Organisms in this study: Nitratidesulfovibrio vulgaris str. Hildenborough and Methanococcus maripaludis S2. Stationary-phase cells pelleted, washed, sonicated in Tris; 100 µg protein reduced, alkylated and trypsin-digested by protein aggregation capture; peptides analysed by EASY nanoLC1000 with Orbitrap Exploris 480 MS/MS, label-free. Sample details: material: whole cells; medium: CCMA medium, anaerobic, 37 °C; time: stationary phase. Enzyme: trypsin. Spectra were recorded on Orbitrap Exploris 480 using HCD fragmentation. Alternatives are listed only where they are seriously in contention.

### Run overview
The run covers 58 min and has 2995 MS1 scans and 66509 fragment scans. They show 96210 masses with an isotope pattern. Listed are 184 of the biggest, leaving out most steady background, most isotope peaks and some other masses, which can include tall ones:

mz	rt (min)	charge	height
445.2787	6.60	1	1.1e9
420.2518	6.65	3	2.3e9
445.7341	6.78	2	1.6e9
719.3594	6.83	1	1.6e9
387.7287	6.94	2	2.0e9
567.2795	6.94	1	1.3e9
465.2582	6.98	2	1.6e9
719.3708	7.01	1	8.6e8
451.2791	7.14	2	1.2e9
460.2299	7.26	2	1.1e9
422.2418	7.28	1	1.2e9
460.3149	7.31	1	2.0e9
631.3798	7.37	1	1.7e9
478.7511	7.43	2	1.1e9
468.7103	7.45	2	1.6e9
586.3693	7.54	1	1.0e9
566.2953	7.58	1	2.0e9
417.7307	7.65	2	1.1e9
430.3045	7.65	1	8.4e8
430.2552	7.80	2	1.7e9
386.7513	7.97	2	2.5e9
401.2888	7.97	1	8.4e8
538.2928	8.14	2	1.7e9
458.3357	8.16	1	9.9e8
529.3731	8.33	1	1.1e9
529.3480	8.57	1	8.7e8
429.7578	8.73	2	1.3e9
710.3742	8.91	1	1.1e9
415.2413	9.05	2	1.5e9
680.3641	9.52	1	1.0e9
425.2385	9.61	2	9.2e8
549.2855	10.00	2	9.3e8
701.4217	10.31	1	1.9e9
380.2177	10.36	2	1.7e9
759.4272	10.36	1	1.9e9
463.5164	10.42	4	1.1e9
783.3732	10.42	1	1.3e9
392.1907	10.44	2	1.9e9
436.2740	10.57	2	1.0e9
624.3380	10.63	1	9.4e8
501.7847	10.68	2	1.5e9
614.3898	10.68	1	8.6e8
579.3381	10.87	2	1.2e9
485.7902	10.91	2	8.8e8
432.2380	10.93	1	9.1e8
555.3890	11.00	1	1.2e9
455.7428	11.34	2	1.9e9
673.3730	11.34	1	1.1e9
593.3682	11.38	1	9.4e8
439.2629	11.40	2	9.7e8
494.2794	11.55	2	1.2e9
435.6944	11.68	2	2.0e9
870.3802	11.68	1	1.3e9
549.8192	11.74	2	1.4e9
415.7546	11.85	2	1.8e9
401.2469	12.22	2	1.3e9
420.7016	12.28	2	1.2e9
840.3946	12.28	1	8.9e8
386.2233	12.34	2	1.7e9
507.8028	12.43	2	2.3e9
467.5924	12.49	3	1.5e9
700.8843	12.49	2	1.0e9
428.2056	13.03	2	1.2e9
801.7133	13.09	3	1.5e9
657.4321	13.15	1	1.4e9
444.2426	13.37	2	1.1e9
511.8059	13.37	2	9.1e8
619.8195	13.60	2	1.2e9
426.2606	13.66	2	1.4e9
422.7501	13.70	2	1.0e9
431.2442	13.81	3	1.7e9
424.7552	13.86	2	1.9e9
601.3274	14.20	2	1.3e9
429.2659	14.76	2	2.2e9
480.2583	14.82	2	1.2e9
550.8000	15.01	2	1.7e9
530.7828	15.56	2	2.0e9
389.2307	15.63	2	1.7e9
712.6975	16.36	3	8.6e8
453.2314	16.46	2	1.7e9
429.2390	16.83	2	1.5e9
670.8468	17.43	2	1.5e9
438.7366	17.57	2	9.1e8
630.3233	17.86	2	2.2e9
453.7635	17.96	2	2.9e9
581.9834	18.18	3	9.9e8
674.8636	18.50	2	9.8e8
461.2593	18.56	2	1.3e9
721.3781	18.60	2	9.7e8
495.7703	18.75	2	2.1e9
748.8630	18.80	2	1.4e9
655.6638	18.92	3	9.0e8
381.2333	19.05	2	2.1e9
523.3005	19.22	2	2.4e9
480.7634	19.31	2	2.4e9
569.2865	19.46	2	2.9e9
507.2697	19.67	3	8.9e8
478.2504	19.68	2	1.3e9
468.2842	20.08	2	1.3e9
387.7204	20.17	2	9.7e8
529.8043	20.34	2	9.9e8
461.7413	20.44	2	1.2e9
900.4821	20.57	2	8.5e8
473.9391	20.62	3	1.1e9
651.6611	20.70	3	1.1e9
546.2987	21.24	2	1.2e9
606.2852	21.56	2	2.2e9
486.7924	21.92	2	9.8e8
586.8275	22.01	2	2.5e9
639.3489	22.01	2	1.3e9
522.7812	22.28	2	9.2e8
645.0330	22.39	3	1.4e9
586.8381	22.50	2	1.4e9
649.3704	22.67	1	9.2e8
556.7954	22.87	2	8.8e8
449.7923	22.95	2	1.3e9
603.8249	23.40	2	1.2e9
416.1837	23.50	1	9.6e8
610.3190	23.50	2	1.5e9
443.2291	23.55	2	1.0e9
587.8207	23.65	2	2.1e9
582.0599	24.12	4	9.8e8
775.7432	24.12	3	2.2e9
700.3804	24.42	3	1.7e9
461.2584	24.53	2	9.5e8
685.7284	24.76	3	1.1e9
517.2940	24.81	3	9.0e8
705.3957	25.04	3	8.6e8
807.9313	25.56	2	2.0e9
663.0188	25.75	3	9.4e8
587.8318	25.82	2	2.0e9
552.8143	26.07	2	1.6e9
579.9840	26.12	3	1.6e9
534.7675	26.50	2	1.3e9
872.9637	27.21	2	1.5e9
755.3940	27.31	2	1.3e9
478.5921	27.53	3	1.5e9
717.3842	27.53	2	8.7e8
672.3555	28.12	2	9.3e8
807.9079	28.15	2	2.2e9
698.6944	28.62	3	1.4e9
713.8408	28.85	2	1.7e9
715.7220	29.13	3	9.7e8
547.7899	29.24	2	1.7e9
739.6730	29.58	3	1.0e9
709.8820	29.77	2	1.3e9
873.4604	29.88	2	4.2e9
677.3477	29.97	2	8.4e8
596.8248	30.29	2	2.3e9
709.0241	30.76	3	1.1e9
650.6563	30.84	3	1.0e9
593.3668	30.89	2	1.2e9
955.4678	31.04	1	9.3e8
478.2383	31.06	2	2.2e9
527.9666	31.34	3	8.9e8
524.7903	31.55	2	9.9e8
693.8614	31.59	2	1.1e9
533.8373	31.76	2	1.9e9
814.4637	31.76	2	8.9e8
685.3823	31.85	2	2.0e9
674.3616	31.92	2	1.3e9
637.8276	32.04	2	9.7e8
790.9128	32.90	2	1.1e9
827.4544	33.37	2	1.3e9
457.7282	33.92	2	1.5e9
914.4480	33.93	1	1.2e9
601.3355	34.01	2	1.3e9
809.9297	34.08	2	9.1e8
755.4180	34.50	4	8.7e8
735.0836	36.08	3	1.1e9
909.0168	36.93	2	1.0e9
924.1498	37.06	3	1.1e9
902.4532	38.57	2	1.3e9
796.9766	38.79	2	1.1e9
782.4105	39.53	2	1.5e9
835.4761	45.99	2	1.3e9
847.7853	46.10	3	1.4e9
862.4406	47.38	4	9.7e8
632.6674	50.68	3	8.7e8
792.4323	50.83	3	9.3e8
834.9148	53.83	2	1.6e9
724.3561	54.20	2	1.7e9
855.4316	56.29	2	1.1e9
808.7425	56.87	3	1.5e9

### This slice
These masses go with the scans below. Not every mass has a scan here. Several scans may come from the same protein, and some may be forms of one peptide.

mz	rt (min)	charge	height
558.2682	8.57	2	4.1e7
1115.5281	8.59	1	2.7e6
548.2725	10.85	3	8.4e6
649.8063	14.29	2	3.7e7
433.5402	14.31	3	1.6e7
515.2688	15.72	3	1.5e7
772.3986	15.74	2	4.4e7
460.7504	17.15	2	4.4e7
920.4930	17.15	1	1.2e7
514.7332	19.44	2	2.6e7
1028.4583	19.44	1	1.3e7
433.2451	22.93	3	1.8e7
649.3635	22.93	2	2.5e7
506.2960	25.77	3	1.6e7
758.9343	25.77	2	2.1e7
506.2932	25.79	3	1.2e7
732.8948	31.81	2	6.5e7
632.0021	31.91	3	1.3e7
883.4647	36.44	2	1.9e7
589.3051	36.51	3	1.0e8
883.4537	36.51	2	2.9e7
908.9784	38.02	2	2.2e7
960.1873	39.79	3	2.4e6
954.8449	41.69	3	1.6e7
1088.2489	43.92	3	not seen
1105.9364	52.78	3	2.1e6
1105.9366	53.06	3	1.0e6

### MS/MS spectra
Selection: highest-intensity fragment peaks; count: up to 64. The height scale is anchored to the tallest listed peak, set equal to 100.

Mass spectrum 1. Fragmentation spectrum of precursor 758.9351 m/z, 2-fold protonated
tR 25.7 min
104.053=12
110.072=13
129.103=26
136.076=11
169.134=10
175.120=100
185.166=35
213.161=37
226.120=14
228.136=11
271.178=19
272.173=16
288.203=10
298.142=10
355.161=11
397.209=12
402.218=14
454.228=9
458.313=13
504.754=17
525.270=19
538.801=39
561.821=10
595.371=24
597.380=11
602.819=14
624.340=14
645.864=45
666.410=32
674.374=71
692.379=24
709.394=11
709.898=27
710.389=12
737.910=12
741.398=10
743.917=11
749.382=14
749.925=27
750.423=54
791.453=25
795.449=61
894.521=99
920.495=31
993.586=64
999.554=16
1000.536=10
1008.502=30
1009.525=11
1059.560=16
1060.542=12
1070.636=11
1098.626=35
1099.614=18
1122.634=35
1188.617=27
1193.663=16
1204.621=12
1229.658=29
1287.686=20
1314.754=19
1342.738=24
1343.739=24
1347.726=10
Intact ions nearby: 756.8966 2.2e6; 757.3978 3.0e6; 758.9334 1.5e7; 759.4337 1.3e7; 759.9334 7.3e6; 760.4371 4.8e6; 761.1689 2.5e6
Fragment ions: y1 (175.120) | y2 (288.203) | y6 (692.379) | y7 (791.453) | y8 (920.495) | y9++ (538.801) | y12++ (709.394) | b2 (213.161) | b5 (597.380) | b9 (999.554) | b10 (1098.626) | b11 (1229.658) | b12 (1342.738) | y2-NH3 (271.178) | y3-NH3 (402.218) | y6-H2O (674.374) | y9-NH3 (1059.560) | y10-NH3 (1188.617) | y11-NH3 (1287.686) | b8-H2O (894.521) | a2 (185.166) | a12 (1314.754) | prec-H2O++ (749.925) | prec-NH3++ (750.423) | imm. M (104.053)
Suggested sequence: VLVEREVSSVMIR (prob. 99%)
Probably co-isolated: VAGPAEVVEAHALVR, 2+, precursor 759.43. Ions: b3 (228.136) | y4 (458.313) | b6 (525.270) | y5 (595.371) | b7 (624.340) | y6 (666.410) | y7 (795.449) | y9 (993.586) | b11 (1060.542) | y10 (1122.634) | y11 (1193.663) | b14 (1343.739)

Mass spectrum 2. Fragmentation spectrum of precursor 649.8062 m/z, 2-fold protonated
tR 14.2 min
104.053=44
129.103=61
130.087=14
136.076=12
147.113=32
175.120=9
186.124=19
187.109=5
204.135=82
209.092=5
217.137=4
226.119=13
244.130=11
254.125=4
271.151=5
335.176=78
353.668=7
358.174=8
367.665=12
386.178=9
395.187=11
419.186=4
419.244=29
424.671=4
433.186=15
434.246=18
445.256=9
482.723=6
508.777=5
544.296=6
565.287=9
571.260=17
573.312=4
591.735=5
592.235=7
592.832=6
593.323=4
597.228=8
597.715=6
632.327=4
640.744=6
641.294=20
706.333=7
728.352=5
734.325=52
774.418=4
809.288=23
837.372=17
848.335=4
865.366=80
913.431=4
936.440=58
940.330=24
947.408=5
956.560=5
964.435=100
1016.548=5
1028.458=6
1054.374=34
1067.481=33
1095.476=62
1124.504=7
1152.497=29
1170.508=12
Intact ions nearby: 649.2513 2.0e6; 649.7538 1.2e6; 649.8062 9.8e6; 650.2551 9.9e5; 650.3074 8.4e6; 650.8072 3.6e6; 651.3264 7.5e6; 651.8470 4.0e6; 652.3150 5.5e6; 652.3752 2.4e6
Fragment ions: y1 (147.113) | y2 (204.135) | y3 (335.176) | y4 (434.246) | y5 (565.287) | y6 (728.352) | y8 (913.431) | y9 (1028.458) | b2 (271.151) | b3 (386.178) | b5 (571.260) | b6 (734.325) | b6++ (367.665) | b7 (865.366) | b7++ (433.186) | b8 (964.435) | b8++ (482.723) | b9 (1095.476) | b10 (1152.497) | y1-H2O (129.103) | y1-NH3 (130.087) | y2-H2O (186.124) | y2-NH3 (187.109) | b2-NH3 (254.125) | b7-NH3 (848.335) | b7-NH3++ (424.671) | b8-NH3 (947.408) | a6 (706.333) | a7 (837.372) | a8 (936.440) | a9 (1067.481) | a10 (1124.504) | prec-NH3++ (641.294) | imm. M (104.053) | imm. Y (136.076)
Suggested sequence: NRDGQYMVMGK (prob. 99%)

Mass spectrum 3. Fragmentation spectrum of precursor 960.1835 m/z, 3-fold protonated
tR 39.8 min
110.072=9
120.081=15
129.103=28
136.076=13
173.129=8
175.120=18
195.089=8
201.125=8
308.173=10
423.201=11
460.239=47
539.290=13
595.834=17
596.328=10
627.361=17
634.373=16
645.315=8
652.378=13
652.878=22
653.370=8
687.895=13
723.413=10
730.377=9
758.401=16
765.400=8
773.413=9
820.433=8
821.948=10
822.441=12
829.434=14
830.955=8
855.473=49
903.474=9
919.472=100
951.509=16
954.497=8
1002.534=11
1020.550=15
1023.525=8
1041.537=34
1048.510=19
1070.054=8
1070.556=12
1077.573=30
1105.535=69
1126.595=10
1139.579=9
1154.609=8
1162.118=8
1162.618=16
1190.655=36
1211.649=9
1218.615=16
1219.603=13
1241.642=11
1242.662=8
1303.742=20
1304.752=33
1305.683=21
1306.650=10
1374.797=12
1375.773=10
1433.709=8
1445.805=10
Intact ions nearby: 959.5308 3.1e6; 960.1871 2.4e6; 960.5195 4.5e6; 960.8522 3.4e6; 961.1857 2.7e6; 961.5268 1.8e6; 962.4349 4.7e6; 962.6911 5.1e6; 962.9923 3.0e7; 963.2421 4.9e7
Fragment ions: y1 (175.120) | y3 (423.201) | y6 (765.400) | y8 (919.472) | y8++ (460.239) | y9 (1048.510) | y10 (1105.535) | y11 (1218.615) | y13 (1433.709) | b2 (195.089) | b3 (308.173) | b6 (634.373) | b8 (820.433) | b10 (1020.550) | b11 (1077.573) | b11++ (539.290) | b12 (1190.655) | b12++ (595.834) | b13 (1303.742) | b13++ (652.378) | b14 (1374.797) | b14++ (687.895) | b15 (1445.805) | b15++ (723.413) | b17++ (830.955) | y8-CH4SO (855.473) | y10-CH4SO (1041.537) | b9-H2O (903.474) | b10-H2O (1002.534) | b17-H2O++ (821.948) | b17-NH3++ (822.441) | prec-NH3+++ (954.497) | int(TV-CO) (173.129) | int(TV) (201.125) | imm. H (110.072)
Suggested sequence: GHIVNIGETVGIIAAQSIGEPGTQLTM(ox)R (prob. 99%)

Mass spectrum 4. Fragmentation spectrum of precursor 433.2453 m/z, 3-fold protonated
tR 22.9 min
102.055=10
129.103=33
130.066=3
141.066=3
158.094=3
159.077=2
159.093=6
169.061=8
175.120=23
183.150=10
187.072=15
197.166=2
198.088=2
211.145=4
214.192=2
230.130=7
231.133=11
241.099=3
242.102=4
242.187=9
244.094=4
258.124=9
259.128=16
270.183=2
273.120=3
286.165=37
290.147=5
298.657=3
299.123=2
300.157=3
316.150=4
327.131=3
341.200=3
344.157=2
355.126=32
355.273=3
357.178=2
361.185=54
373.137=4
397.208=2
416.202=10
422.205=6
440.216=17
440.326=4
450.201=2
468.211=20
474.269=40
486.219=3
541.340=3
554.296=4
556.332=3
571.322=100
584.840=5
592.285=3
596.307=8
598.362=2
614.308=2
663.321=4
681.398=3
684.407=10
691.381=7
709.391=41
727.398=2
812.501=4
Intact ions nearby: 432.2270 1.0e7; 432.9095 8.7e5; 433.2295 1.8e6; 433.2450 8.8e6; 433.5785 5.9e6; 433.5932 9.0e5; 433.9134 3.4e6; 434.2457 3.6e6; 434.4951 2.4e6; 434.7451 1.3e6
Fragment ions: y1 (175.120) | y2 (290.147) | y3 (361.185) | y4 (474.269) | y5 (571.322) | y5++ (286.165) | y6 (684.407) | y7 (812.501) | y10++ (556.332) | y11++ (584.840) | b2 (187.072) | b3 (244.094) | b4 (373.137) | b5 (486.219) | b7 (727.398) | y1-NH3 (158.094) | y2-NH3 (273.120) | y3-NH3 (344.157) | y5-NH3 (554.296) | b2-H2O (169.061) | b4-H2O (355.126) | b5-H2O (468.211) | b6-H2O (596.307) | b6-H2O++ (298.657) | b7-H2O (709.391) | a1 (102.055) | a2 (159.077) | int(IP-CO) (183.150) | int(IP) (211.145) | int(IK-CO) (214.192) | int(IK) (242.187) | int(GEI) (300.157) | int(IKI) (355.273) | int(GGEI) (357.178) | int(PLAD) (397.208)
Suggested sequence: EGGEIKIPLADR (prob. 99%)

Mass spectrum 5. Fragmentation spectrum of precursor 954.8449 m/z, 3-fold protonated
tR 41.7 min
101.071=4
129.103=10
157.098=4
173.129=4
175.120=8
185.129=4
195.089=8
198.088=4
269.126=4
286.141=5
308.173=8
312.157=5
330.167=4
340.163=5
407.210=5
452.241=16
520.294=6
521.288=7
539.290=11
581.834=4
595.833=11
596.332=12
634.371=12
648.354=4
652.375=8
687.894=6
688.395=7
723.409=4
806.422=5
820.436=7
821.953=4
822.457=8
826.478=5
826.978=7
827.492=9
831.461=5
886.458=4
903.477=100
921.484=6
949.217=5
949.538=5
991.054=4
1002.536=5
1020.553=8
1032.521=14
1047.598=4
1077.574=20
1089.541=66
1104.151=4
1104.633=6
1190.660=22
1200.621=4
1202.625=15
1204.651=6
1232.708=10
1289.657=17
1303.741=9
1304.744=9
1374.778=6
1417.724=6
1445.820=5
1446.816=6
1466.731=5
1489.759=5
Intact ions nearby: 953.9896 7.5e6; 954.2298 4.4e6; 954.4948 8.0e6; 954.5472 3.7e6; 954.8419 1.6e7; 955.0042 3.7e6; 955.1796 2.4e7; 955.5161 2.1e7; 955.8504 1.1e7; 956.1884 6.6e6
Compared with scan 3, the neutral mass is about 16.02 Da lighter. Shared peaks include that scan's b12++, b13, b13++, b14, b14++, b15, b15++ and y1. Moved by the same mass, divided by the ion's charge: scan 3's y8 to 903.477, y8++ to 452.241, y10 to 1089.541, y11 to 1202.625, y13 to 1417.724.
Fragment ions: y1 (175.120) | y3 (407.210) | y4 (520.294) | y5 (648.354) | y7 (806.422) | y8 (903.477) | y8++ (452.241) | y9 (1032.521) | y10 (1089.541) | y11 (1202.625) | y12 (1289.657) | y13 (1417.724) | b2 (195.089) | b3 (308.173) | b5 (521.288) | b6 (634.371) | b8 (820.436) | b9 (921.484) | b10 (1020.553) | b11 (1077.574) | b11++ (539.290) | b12 (1190.660) | b12++ (595.833) | b13 (1303.741) | b13++ (652.375) | b14 (1374.778) | b14++ (687.894) | b15 (1445.820) | b15++ (723.409) | y8-NH3 (886.458) | b10-H2O (1002.536) | b17-H2O++ (821.953) | int(VG-CO) (129.103) | int(VG) (157.098) | int(IA) (185.129) | int(ETV-H2O) (312.157) | int(ETV) (330.167) | imm. Q (101.071) | b12++ isotope (596.332) | b14++ isotope (688.395) | b17-H2O++ isotope (822.457) | b13 isotope (1304.744) | b15 isotope (1446.816)
Suggested sequence: GHIVNIGETVGIIAAQSIGEPGTQLTMR (prob. 99%)

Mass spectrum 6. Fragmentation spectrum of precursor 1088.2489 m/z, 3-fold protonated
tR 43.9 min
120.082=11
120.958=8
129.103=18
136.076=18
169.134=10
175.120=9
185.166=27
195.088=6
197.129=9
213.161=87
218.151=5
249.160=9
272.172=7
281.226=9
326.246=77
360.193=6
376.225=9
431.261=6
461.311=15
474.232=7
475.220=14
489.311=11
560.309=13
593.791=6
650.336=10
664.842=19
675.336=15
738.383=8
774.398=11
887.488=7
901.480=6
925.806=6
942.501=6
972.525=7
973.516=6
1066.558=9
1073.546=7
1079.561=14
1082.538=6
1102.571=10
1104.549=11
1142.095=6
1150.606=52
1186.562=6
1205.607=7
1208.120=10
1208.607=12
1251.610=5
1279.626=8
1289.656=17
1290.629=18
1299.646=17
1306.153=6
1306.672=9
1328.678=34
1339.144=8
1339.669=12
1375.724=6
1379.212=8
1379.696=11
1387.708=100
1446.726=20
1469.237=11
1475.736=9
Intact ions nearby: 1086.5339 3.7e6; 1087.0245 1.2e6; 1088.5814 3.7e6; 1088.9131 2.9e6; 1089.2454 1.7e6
Fragment ions: y2 (218.151) | y4 (431.261) | y5 (560.309) | y6 (675.336) | y7 (774.398) | y8 (887.488) | y10 (1102.571) | y12 (1328.678) | y12++ (664.842) | y13 (1475.736) | y13++ (738.383) | y20++ (1150.606) | y21++ (1208.120) | y22++ (1289.656) | y24++ (1387.708) | y25++ (1469.237) | b2 (213.161) | b3 (326.246) | b4 (489.311) | y1-H2O (129.103) | y20-NH3++ (1142.095) | y24-NH3++ (1379.212) | a2 (185.166) | int(PV-CO) (169.134) | int(PV) (197.129) | int(YPV) (360.193) | int(PVYD) (475.220) | imm. F (120.082) | imm. Y (136.076)
Suggested sequence: VLLYPVYDPETRDLLFPENTLVDENVAK (prob. 90%)

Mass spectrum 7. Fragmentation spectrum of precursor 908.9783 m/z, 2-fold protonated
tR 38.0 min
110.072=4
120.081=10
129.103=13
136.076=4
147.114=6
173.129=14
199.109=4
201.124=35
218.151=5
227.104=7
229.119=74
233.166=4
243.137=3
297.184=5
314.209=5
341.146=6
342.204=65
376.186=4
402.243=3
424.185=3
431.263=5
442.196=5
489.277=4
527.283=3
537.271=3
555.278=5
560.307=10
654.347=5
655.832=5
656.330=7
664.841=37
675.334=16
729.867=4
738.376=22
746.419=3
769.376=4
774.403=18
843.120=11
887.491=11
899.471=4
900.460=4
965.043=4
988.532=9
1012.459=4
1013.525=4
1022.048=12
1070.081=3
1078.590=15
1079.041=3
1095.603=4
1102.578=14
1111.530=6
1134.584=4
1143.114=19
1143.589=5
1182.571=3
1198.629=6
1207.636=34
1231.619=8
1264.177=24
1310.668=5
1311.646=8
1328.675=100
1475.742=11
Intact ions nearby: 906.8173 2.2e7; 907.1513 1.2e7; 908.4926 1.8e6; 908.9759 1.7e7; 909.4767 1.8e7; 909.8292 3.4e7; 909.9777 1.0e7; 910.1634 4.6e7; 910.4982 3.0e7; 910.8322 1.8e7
Against scan 6, this peptide measures about 1445.78 Da lighter. The peaks in common include that scan's y6, y7, y8, y10, y12, y12++, y13 and y13++.
Fragment ions: y1 (147.114) | y2 (218.151) | y4 (431.263) | y5 (560.307) | y6 (675.334) | y7 (774.403) | y8 (887.491) | y9 (988.532) | y10 (1102.578) | y11 (1231.619) | y12 (1328.675) | y12++ (664.841) | y13 (1475.742) | y13++ (738.376) | b2 (229.119) | b3 (342.204) | b4 (489.277) | y1-H2O (129.103) | y12-H2O (1310.668) | y12-NH3 (1311.646) | y12-H2O++ (655.832) | y12-NH3++ (656.330) | y13-NH3++ (729.867) | a2 (201.124) | a3 (314.209) | prec-NH3++ (900.460) | int(PE-CO) (199.109) | int(PE) (227.104) | int(PEN) (341.146) | int(PENT) (442.196) | int(PENTL) (555.278) | int(PENTLV) (654.347) | imm. F (120.081)
Suggested sequence: DLLFPENTLVDENVAK (prob. 99%)

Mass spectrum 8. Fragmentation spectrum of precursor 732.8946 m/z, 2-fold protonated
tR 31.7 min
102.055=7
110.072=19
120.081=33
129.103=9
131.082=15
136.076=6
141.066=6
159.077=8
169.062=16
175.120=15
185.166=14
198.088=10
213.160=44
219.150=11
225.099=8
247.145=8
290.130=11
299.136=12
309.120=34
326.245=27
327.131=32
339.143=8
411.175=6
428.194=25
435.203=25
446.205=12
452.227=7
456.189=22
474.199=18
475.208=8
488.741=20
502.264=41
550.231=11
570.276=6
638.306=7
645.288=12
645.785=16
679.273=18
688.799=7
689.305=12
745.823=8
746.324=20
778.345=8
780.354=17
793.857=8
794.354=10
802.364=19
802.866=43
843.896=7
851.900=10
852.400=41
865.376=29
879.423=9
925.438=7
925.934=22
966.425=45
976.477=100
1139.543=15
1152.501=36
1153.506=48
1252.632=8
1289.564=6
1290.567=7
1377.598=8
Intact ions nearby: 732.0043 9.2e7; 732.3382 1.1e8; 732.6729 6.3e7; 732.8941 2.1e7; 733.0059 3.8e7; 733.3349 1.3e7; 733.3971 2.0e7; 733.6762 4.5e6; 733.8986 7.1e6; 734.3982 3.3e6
Against scan 6, this peptide measures about 1797.95 Da lighter. Shared peaks include that scan's b2 and b3. Moved by the same mass, divided by the ion's charge: that scan's y24++ to 488.741 (y8++ here), y25++ to 570.276 (y9++ here).
Fragment ions: y1 (175.120) | y4 (502.264) | y6 (780.354) | y7 (879.423) | y8 (976.477) | y8++ (488.741) | y9 (1139.543) | y9++ (570.276) | y10 (1252.632) | b2 (213.160) | b3 (326.245) | a2 (185.166) | imm. E (102.055) | imm. Y (136.076)
Suggested sequence: VLLYPVYDPETR (prob. 99%)
Probably co-isolated: EGGTFVLNSHWTSVEDMER, 3+, precursor 732.00. Ions: y3 (435.203) | y4 (550.231) | y5 (679.273) | y6 (778.345) | y7 (865.376) | y8 (966.425) | y9 (1152.501) | y10 (1289.564)

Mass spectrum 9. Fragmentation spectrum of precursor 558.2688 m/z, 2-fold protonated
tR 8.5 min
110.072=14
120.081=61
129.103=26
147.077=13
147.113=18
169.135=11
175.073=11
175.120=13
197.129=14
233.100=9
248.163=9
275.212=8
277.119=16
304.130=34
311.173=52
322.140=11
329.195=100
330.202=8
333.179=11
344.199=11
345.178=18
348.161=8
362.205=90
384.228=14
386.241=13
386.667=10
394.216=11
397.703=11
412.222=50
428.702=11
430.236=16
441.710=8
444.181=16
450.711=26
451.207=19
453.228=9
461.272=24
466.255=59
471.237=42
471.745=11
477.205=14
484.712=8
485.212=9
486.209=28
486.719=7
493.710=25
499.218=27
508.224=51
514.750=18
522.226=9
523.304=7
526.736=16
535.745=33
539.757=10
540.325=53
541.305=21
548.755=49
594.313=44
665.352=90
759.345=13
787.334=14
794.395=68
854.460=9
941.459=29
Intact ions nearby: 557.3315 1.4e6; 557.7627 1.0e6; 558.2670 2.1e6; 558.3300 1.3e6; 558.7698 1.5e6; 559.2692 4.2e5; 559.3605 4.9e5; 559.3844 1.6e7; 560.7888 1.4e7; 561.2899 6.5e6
Fragment ions: y1 (175.120) | y3 (329.195) | y4 (466.255) | y5 (594.313) | y6 (665.352) | y6++ (333.179) | y7 (794.395) | y7++ (397.703) | y8 (941.459) | y8++ (471.237) | y9++ (514.750) | b2 (175.073) | b3 (322.140) | b5 (522.226) | b7 (787.334) | b3-H2O (304.130) | a2 (147.077) | a7 (759.345) | int(FE) (277.119) | imm. H (110.072) | imm. F (120.081)
Suggested sequence: SSFEAQHPGR (prob. 99%)

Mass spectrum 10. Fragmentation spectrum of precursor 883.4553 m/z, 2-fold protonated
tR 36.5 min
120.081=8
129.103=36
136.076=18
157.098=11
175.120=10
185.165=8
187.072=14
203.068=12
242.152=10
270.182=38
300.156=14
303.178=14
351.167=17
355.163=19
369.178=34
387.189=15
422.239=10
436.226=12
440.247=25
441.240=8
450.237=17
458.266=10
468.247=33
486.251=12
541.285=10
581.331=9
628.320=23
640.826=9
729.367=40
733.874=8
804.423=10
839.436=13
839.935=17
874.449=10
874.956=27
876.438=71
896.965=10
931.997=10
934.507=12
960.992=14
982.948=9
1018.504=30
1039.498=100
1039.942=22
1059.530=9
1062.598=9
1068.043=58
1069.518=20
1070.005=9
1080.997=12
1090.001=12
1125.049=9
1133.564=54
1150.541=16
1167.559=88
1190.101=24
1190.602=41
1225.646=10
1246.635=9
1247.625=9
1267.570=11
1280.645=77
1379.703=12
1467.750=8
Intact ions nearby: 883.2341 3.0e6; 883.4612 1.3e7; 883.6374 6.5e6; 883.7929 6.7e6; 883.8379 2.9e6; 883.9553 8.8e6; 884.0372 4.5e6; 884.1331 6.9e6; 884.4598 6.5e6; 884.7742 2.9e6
Fragment ions: y1 (175.120) | y3 (303.178) | y5 (541.285) | y6 (628.320) | y7 (729.367) | y8 (876.438) | y9 (1039.498) | y10 (1167.559) | y11 (1280.645) | y11++ (640.826) | y12 (1379.703) | y13++ (733.874) | b2 (187.072) | b3 (300.156) | b4 (387.189) | y10-NH3 (1150.541) | b4-H2O (369.178) | b5-H2O (468.247) | b6-H2O (581.331) | prec-H2O++ (874.449) | int(LQ) (242.152) | imm. F (120.081) | imm. Y (136.076)
Suggested sequence: EGLSVLQYFTSTHGAR (prob. 99%)

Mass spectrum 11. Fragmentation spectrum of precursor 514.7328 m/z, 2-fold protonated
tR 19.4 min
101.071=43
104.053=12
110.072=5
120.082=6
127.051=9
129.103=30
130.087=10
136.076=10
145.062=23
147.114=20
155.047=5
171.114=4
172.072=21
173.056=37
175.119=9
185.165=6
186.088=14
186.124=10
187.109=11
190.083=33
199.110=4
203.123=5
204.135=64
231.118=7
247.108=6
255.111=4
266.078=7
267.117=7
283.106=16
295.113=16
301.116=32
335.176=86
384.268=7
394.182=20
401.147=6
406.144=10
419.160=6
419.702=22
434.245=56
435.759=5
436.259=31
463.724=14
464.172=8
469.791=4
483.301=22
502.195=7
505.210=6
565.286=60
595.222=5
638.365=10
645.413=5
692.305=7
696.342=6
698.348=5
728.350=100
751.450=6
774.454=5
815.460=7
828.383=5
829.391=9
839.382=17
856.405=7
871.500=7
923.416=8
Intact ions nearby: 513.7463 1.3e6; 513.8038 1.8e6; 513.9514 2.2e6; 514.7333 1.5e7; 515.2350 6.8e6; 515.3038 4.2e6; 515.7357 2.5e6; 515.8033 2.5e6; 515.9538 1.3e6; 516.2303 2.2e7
Relative to scan 2, this peptide measures about 270.15 Da lighter. The peaks in common include scan 2's y1, y2, y3, y4, y5 and y6. Shifted by that mass: scan 2's b5 to 301.116 (b3 here), b7 to 595.222 (b5 here).
Fragment ions: y1 (147.114) | y2 (204.135) | y3 (335.176) | y4 (434.245) | y5 (565.286) | y6 (728.350) | y7 (856.405) | b2 (173.056) | b3 (301.116) | b5 (595.222) | y1-H2O (129.103) | y1-NH3 (130.087) | y2-H2O (186.124) | y2-NH3 (187.109) | y7-NH3 (839.382) | b2-H2O (155.047) | b3-H2O (283.106) | a2 (145.062) | int(GQ) (186.088) | int(MV-CO) (203.123) | int(MV) (231.118) | int(YM-CO) (267.117) | int(YM) (295.113) | int(YMV) (394.182) | imm. Q (101.071) | imm. M (104.053) | imm. Y (136.076)
Suggested sequence: DGQYMVMGK (prob. 99%)

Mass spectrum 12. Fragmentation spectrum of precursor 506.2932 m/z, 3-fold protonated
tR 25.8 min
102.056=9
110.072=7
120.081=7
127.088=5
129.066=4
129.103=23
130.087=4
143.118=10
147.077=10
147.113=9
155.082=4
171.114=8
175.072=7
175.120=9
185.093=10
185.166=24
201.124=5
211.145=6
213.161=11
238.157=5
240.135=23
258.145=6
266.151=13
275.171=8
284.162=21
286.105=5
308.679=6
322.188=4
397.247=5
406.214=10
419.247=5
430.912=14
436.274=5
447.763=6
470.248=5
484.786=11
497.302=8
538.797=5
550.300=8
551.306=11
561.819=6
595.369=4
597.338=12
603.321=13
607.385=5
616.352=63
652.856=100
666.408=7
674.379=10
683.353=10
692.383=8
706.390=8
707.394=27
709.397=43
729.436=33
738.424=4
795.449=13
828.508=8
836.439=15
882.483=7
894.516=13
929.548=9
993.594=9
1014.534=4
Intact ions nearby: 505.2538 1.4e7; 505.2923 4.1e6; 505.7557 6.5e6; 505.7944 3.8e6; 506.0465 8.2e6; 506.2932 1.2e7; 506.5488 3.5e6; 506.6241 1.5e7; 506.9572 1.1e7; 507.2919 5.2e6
Same neutral mass as scan 1, at another charge and at about the same time. Shared peaks include that scan's b2, y1, y6, y9++ and y12++.
Fragment ions: y1 (175.120) | y3 (419.247) | y6 (692.383) | y9++ (538.797) | y10++ (603.321) | y11++ (652.856) | y12++ (709.397) | b2 (213.161) | b8-H2O (894.516) | b8-H2O++ (447.763) | a2 (185.166) | imm. E (102.056)
Suggested sequence: VLVEREVSSVMIR (prob. 99%)
Probably co-isolated: VAGPAEVVEAHALVR, 3+, precursor 506.62. Ions: b2 (171.114) | y5 (595.369) | y6 (666.408) | y7 (795.449) | y9 (993.594)

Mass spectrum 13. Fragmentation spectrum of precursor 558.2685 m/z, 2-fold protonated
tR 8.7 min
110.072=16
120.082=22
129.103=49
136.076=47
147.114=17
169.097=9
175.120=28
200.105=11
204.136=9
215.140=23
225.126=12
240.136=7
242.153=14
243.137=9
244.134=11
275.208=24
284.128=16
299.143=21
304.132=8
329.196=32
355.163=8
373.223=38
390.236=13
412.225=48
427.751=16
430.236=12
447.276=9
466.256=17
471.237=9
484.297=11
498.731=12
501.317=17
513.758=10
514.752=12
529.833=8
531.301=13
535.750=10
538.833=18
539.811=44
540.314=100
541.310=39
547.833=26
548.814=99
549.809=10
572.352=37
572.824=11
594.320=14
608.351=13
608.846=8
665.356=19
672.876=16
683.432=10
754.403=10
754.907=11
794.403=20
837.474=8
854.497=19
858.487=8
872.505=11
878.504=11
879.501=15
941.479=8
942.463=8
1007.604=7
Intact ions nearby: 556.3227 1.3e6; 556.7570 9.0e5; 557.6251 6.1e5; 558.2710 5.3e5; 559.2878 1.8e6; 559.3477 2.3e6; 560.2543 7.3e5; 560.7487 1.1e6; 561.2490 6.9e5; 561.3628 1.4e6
The same precursor as scan 9 and at about the same time. Shared peaks include that scan's y3, y4, y5, y6, y7, y8, y8++ and y9++.
Fragment ions: y1 (175.120) | y3 (329.196) | y4 (466.256) | y5 (594.320) | y6 (665.356) | y7 (794.403) | y8 (941.479) | y8++ (471.237) | y9++ (514.752) | b3-H2O (304.132) | imm. H (110.072) | imm. F (120.082)
Suggested sequence: SSFEAQHPGR (prob. 99%)

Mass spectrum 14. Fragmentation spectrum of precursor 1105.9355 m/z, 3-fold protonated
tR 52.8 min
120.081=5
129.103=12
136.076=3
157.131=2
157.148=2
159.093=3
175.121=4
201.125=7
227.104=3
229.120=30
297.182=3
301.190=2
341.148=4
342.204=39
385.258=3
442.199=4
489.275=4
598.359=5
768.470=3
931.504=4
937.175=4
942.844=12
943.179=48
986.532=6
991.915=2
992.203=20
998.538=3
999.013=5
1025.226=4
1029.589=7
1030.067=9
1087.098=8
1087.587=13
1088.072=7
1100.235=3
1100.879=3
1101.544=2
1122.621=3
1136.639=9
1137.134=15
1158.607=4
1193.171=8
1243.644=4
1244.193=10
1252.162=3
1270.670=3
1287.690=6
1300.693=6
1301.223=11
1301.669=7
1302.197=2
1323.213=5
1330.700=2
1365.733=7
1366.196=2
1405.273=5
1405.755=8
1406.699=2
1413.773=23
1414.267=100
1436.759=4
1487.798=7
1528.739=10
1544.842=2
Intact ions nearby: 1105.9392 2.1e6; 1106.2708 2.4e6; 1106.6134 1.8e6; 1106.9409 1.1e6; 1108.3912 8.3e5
Relative to scan 7, this peptide measures about 1498.84 Da heavier. Recurring here: scan 7's b2, b3 and b4. Moved by the same mass, divided by the ion's charge: that scan's y12++ to 1414.267 (y25++ here), y13++ to 1487.798 (y26++ here).
Fragment ions: y1 (175.121) | y18++ (1030.067) | y19++ (1087.587) | y20++ (1137.134) | y22++ (1244.193) | y23++ (1301.223) | y24++ (1365.733) | y25++ (1414.267) | y26++ (1487.798) | y26+++ (992.203) | b2 (229.120) | b3 (342.204) | b4 (489.275) | y11-NH3 (1287.690) | y25-H2O++ (1405.273) | y25-NH3++ (1405.755) | a2 (201.125) | int(PE) (227.104) | int(PEN) (341.148) | int(PENT) (442.199) | imm. F (120.081)
Suggested sequence: DLLFPENTLVDEN(deam)VAKVLVEREVSSVMIR (prob. 60%) / DLLFPEN(deam)TLVDENVAKVLVEREVSSVMIR (prob. 25%)

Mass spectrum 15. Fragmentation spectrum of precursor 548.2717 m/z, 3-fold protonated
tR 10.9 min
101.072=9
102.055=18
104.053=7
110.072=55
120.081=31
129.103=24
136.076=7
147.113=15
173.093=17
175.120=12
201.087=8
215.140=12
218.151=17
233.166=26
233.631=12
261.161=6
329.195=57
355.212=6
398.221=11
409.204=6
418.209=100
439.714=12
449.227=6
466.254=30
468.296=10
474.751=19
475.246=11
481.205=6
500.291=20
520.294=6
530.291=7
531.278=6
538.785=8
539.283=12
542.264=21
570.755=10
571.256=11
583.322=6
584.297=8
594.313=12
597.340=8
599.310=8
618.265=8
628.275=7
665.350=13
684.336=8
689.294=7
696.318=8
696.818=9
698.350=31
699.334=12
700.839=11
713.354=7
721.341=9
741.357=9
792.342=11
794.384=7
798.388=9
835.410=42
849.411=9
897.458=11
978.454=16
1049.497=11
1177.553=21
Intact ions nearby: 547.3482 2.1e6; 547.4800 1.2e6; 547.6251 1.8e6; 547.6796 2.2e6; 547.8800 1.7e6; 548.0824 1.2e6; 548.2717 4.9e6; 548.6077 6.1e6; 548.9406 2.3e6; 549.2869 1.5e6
Compared with scan 9, this peptide measures about 527.27 Da heavier. Recurring here: that scan's y1, y3, y4, y5 and y6. Moved by the same mass: that scan's b3 to 849.411 (b7 here), b5 to 1049.497 (b9 here).
Fragment ions: y1 (175.120) | y3 (329.195) | y4 (466.254) | y4++ (233.631) | y5 (594.313) | y6 (665.350) | y12++ (700.839) | b7 (849.411) | b8 (978.454) | b9 (1049.497) | b10 (1177.553) | y4-NH3 (449.227) | b6-H2O (684.336) | a1 (102.055) | a2 (215.140) | prec-H2O+++ (542.264) | imm. Q (101.072) | imm. H (110.072) | imm. F (120.081)
Suggested sequence: EIERSSFEAQHPGR (prob. 99%)
Probably co-isolated: FLHDDLHAK, 2+, precursor 548.29. Ions: y1 (147.113) | y2 (218.151) | b2 (261.161) | y3 (355.212) | b3 (398.221) | y4 (468.296) | y5 (583.322) | b5 (628.275) | y6 (698.350) | b6 (741.357) | y7 (835.410)

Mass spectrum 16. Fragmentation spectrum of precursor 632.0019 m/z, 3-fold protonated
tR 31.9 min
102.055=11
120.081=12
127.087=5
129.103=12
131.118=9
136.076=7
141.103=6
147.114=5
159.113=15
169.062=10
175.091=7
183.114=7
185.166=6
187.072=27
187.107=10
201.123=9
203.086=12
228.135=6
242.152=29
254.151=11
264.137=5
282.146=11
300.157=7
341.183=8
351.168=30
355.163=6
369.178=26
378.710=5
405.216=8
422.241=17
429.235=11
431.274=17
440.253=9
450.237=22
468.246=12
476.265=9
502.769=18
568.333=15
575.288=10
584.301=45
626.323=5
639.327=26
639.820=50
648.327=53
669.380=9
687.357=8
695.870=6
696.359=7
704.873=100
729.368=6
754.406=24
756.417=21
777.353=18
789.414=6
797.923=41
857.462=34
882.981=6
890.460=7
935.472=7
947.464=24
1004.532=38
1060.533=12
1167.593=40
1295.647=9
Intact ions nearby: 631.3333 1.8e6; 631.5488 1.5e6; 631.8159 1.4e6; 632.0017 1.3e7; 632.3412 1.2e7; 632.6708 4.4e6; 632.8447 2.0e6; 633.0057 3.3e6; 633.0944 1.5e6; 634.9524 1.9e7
Compared with scan 10, the neutral mass is about 128.09 Da heavier. The peaks in common include that scan's b2 and b3. Shifted by that mass: that scan's y3 to 431.274 (y4 here), y5 to 669.380 (y6 here), y6 to 756.417 (y7 here), y7 to 857.462 (y8 here), y8 to 1004.532 (y9 here).
Fragment ions: y1 (147.114) | y4 (431.274) | y5 (568.333) | y6 (669.380) | y7 (756.417) | y7++ (378.710) | y8 (857.462) | y8++ (429.235) | y9 (1004.532) | y9++ (502.769) | y10 (1167.593) | y10++ (584.301) | y11 (1295.647) | y11++ (648.327) | y12++ (704.873) | y13++ (754.406) | y14++ (797.923) | y16++ (882.981) | b2 (187.072) | b3 (300.157) | b8 (890.460) | y1-H2O (129.103) | y11-H2O++ (639.327) | y11-NH3++ (639.820) | y12-H2O++ (695.870) | y12-NH3++ (696.359) | y14-NH3++ (789.414) | b2-H2O (169.062) | b3-H2O (282.146) | b4-H2O (369.178) | b5-H2O (468.246) | a1 (102.055) | prec-NH3+++ (626.323) | int(SV-CO) (159.113) | int(LS-H2O) (183.114) | int(SV) (187.107) | int(LS) (201.123) | int(LQ) (242.152) | int(LQY) (405.216) | imm. F (120.081) | imm. Y (136.076)
Suggested sequence: EGLSVLQYFTSTHGARK (prob. 99%)

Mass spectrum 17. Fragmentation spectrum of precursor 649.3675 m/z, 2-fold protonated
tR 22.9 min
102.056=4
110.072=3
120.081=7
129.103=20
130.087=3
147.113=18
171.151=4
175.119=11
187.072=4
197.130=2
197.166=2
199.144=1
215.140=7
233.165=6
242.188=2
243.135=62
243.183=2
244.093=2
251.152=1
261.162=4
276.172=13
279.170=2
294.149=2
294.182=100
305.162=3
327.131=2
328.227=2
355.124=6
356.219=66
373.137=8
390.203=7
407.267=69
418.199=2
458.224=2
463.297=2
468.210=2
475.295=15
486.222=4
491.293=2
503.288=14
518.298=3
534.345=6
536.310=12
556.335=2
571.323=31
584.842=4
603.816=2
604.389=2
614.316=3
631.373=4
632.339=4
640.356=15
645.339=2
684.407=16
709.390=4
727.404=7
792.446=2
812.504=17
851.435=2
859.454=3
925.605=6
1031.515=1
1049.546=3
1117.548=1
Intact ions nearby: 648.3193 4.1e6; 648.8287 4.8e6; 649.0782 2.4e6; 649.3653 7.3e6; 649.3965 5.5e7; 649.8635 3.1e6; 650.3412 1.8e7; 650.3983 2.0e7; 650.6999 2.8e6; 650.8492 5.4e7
The same neutral mass as scan 4, in a different charge state and at about the same time. Recurring here: that scan's b5, b7, y1, y5, y6, y7, y10++ and y11++.
Fragment ions: y1 (175.119) | y5 (571.323) | y6 (684.407) | y7 (812.504) | y8++ (463.297) | y10++ (556.335) | y11++ (584.842) | b2 (187.072) | b3 (244.093) | b4 (373.137) | b5 (486.222) | b6 (614.316) | b7 (727.404) | b4-H2O (355.124) | b5-H2O (468.210) | b7-H2O (709.390) | a1 (102.056) | a5 (458.224) | prec-H2O++ (640.356)
Suggested sequence: EGGEIKIPLADR (prob. 90%)

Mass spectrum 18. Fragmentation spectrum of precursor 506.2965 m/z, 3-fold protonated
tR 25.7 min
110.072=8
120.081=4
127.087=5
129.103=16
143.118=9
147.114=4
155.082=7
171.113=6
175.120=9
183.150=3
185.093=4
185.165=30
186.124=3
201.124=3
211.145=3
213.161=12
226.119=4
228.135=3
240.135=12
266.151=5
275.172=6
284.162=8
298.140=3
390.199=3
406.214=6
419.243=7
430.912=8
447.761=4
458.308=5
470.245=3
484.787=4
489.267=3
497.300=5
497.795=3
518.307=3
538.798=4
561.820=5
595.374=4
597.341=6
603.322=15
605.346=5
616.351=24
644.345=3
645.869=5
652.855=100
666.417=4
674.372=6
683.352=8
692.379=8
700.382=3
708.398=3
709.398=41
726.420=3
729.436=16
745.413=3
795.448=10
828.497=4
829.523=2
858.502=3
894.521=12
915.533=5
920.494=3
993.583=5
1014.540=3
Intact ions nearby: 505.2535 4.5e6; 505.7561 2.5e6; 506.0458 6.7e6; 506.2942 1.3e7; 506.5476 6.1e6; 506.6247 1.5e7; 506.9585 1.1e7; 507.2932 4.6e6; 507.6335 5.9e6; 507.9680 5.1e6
Same precursor as scan 12 and at about the same time. The peaks in common include scan 12's b2, y1, y3, y6, y9++, y10++, y11++ and y12++.
Fragment ions: y1 (175.120) | y3 (419.243) | y5 (605.346) | y6 (692.379) | y8 (920.494) | y9++ (538.798) | y10++ (603.322) | y11++ (652.855) | y12++ (709.398) | b2 (213.161) | b6 (726.420) | y6-H2O (674.372) | y11-NH3++ (644.345) | b8-H2O++ (447.761) | a2 (185.165)
Suggested sequence: VLVEREVSSVMIR (prob. 90%)
Probably co-isolated: VAGPAEVVEAHALVR, 3+, precursor 506.62. Ions: b2 (171.113) | b3 (228.135) | y4 (458.308) | y5 (595.374) | y7 (795.448) | y8 (894.521) | y9 (993.583)

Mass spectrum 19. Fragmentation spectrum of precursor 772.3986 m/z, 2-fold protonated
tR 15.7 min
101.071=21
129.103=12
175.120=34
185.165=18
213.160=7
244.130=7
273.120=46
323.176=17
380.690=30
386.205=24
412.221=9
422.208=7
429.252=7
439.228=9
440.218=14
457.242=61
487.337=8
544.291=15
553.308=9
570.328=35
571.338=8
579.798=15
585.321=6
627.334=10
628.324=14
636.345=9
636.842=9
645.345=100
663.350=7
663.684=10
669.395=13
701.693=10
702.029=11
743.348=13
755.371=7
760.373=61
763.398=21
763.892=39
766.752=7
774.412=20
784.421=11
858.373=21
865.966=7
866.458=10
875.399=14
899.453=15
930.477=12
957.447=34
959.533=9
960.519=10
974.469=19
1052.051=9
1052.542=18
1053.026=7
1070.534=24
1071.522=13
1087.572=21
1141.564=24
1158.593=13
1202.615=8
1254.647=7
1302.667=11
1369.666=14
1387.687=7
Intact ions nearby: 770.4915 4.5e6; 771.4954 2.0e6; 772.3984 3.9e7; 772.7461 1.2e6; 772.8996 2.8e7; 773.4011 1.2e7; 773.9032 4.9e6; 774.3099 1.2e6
Fragment ions: y1 (175.120) | y5 (645.345) | y6 (760.373) | y7 (875.399) | y8 (974.469) | y10 (1158.593) | y10++ (579.798) | y11++ (636.345) | b3 (273.120) | b4 (386.205) | b5 (457.242) | b6 (570.328) | b7 (669.395) | b8 (784.421) | b9 (899.453) | b13 (1369.666) | y5-H2O (627.334) | y5-NH3 (628.324) | y6-NH3 (743.348) | y7-NH3 (858.373) | y8-NH3 (957.447) | y9-NH3 (1070.534) | y10-NH3 (1141.564) | y11-NH3 (1254.647) | b5-H2O (439.228) | b5-NH3 (440.218) | prec-H2O++ (763.398) | prec-NH3++ (763.892) | int(IV-CO) (185.165) | int(IV) (213.160) | imm. Q (101.071) | y11++ isotope (636.842)
Suggested sequence: SGQLAIVDDQGRER (prob. 99%)

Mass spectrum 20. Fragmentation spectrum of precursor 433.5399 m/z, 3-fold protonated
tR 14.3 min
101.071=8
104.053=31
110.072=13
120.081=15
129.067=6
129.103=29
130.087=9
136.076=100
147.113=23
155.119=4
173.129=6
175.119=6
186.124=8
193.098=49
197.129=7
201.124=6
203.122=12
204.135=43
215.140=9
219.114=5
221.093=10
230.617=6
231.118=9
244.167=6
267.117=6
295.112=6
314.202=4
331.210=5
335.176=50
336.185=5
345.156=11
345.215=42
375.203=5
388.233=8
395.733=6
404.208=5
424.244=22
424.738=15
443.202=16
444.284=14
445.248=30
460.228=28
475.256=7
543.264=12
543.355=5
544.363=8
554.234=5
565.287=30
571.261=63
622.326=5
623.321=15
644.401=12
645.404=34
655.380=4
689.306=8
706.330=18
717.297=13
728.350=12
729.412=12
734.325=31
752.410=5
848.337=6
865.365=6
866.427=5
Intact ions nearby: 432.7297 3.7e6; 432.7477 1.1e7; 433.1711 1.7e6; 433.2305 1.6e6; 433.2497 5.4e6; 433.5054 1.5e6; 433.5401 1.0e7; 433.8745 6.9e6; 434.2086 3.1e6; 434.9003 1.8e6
The same neutral mass as scan 2, at another charge and at about the same time. Recurring here: that scan's b5, b6, b7, y1, y2, y3, y5 and y6.
Fragment ions: y1 (147.113) | y2 (204.135) | y3 (335.176) | y5 (565.287) | y6 (728.350) | b4 (443.202) | b5 (571.261) | b6 (734.325) | b7 (865.365) | y1-H2O (129.103) | y1-NH3 (130.087) | y2-H2O (186.124) | b5-NH3 (554.234) | b6-NH3 (717.297) | b7-NH3 (848.337) | a5 (543.264) | a6 (706.330) | int(MV-CO) (203.122) | int(MV) (231.118) | int(YM-CO) (267.117) | int(YM) (295.112) | imm. Q (101.071) | imm. M (104.053) | imm. Y (136.076)
Suggested sequence: NRDGQYMVMGK (prob. 99%)
Probably co-isolated: GYTVVPTK, 2+, precursor 432.75. Ions: b2 (221.093) | y3 (345.215) | y4 (444.284) | y5 (543.355) | y6 (644.401)

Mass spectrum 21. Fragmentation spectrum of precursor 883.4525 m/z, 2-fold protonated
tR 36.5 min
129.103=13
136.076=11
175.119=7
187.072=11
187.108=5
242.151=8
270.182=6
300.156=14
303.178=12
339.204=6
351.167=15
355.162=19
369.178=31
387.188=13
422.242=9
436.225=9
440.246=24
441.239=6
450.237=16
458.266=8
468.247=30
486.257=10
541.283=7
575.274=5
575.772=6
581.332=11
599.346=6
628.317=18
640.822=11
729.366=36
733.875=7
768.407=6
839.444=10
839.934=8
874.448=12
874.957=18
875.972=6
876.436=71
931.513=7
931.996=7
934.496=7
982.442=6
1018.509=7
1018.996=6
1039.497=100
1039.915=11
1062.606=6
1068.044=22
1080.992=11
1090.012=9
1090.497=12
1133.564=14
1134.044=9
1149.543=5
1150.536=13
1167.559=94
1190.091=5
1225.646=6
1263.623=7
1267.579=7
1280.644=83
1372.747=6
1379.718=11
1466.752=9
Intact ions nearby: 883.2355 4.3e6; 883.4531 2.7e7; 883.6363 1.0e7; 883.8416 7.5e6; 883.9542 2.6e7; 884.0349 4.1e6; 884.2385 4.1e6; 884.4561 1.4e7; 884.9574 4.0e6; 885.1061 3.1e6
The same precursor as scan 10 and at about the same time. Recurring here: that scan's y7, y8, y9, y10, y11, y11++, y12 and y13++.
Fragment ions: y1 (175.119) | y3 (303.178) | y5 (541.283) | y6 (628.317) | y7 (729.366) | y8 (876.436) | y9 (1039.497) | y10 (1167.559) | y11 (1280.644) | y11++ (640.822) | y12 (1379.718) | y13 (1466.752) | y13++ (733.875) | b2 (187.072) | b3 (300.156) | b4 (387.188) | b5 (486.257) | b6 (599.346) | y10-H2O (1149.543) | y10-NH3 (1150.536) | y10-H2O++ (575.274) | y10-NH3++ (575.772) | y11-NH3 (1263.623) | b4-H2O (369.178) | b5-H2O (468.247) | b6-H2O (581.332) | prec-H2O++ (874.448) | int(SV) (187.108) | int(LQ) (242.151) | imm. Y (136.076) | prec-H2O++ isotope (874.957)
Suggested sequence: EGLSVLQYFTSTHGAR (prob. 99%)

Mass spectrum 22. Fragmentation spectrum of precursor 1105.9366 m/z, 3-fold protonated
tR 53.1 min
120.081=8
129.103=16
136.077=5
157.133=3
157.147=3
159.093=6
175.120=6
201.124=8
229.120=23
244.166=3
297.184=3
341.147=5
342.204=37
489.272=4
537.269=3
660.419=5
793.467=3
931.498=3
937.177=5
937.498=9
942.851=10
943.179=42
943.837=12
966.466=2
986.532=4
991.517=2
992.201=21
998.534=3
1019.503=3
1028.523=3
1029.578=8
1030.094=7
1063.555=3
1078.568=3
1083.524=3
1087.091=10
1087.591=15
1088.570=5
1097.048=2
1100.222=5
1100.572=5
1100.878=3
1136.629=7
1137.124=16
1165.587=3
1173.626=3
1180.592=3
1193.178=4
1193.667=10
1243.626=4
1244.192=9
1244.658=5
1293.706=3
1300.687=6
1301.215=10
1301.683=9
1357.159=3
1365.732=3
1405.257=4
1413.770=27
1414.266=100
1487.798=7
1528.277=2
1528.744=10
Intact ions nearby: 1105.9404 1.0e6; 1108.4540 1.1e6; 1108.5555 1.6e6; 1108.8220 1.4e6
Fragment ions: y1 (175.120) | y19++ (1087.591) | y20++ (1137.124) | y21++ (1193.667) | y22++ (1244.192) | y23++ (1301.215) | y24++ (1365.732) | y25++ (1414.266) | y26++ (1487.798) | y26+++ (992.201) | b2 (229.120) | b3 (342.204) | b4 (489.272) | y25-H2O++ (1405.257) | a2 (201.124) | int(PEN) (341.147) | imm. F (120.081)
Suggested sequence: DLLFPENTLVDEN(deam)VAKVLVEREVSSVMIR (prob. 40%)

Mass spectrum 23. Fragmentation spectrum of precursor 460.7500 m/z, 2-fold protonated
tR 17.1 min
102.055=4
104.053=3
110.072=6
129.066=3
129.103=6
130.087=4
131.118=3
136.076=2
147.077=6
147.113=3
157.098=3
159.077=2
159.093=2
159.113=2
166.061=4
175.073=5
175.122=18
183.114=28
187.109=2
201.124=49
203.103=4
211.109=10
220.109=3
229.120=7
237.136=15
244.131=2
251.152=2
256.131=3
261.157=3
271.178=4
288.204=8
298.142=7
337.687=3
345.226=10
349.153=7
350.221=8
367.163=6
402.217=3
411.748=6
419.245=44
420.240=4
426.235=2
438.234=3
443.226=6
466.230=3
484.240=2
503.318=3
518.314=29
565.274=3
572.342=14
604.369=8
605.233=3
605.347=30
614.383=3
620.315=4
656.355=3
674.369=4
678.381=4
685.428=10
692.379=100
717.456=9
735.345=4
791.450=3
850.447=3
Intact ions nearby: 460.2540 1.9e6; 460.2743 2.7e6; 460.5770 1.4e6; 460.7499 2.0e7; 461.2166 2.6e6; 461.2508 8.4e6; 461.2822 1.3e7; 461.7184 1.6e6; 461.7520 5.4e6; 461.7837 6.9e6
Against scan 1, this peptide measures about 596.37 Da lighter. Recurring here: that scan's y1, y2, y6 and y7.
Fragment ions: y1 (175.122) | y2 (288.204) | y3 (419.245) | y4 (518.314) | y5 (605.347) | y6 (692.379) | y7 (791.450) | b2 (229.120) | y2-NH3 (271.178) | y3-NH3 (402.217) | y6-H2O (674.369) | y6-H2O++ (337.687) | b2-H2O (211.109) | b3-H2O (298.142) | b5-H2O (484.240) | a1 (102.055) | a2 (201.124) | int(SS-CO) (147.077) | int(VS-CO) (159.113) | int(SS) (175.073) | int(VS) (187.109) | imm. M (104.053)
Suggested sequence: EVSSVMIR (prob. 99%)

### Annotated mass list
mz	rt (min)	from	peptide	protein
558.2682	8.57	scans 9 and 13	SSFEAQHPGR	rpoC
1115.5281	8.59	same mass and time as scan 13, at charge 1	SSFEAQHPGR	rpoC
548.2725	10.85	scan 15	EIERSSFEAQHPGR	rpoC
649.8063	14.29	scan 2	NRDGQYMVMGK	rpoC
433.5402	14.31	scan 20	NRDGQYMVMGK	rpoC
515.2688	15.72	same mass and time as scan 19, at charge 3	SGQLAIVDDQGRER	rpoC
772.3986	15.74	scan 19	SGQLAIVDDQGRER	rpoC
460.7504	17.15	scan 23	EVSSVMIR	rpoC
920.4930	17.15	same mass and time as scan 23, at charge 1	EVSSVMIR	rpoC
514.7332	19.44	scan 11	DGQYMVMGK	rpoC
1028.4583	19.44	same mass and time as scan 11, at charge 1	DGQYMVMGK	rpoC
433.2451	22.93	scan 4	EGGEIKIPLADR	rpoC
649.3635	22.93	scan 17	EGGEIKIPLADR	rpoC
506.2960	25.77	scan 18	VLVEREVSSVMIR	rpoC
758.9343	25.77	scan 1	VLVEREVSSVMIR	rpoC
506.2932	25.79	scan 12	VLVEREVSSVMIR	rpoC
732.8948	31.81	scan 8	VLLYPVYDPETR	rpoC
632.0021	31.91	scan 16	EGLSVLQYFTSTHGARK	rpoC
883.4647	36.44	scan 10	EGLSVLQYFTSTHGAR	rpoC
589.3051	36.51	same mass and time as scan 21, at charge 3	EGLSVLQYFTSTHGAR	rpoC
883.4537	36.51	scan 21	EGLSVLQYFTSTHGAR	rpoC
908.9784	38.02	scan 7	DLLFPENTLVDENVAK	rpoC
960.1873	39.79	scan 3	GHIVNIGETVGIIAAQSIGEPGTQLTM(ox)R	rpoC
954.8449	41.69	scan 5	GHIVNIGETVGIIAAQSIGEPGTQLTMR	rpoC
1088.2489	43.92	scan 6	VLLYPVYDPETRDLLFPENTLVDENVAK	rpoC
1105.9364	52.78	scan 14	DLLFPENTLVDEN(deam)VAKVLVEREVSSVMIR (uncertain)	rpoC
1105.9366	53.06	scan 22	DLLFPENTLVDEN(deam)VAKVLVEREVSSVMIR (only a guess)	rpoC, if the peptide is right

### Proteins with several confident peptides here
- Scans 1, 2, 3, 4, 5, 6, 7, 8, 9, 10, 11, 12, 13, 14, 15, 16, 17, 18, 19, 20, 21 and 23: 15 peptides of DNA-directed RNA polymerase subunit beta' (rpoC, Q727C6, Nitratidesulfovibrio vulgaris). These scans cover residues 760-776, 822-833, 838-878, 901-928, 939-952 and 963-987 of its 1385 residues. Scan 22 may belong here too.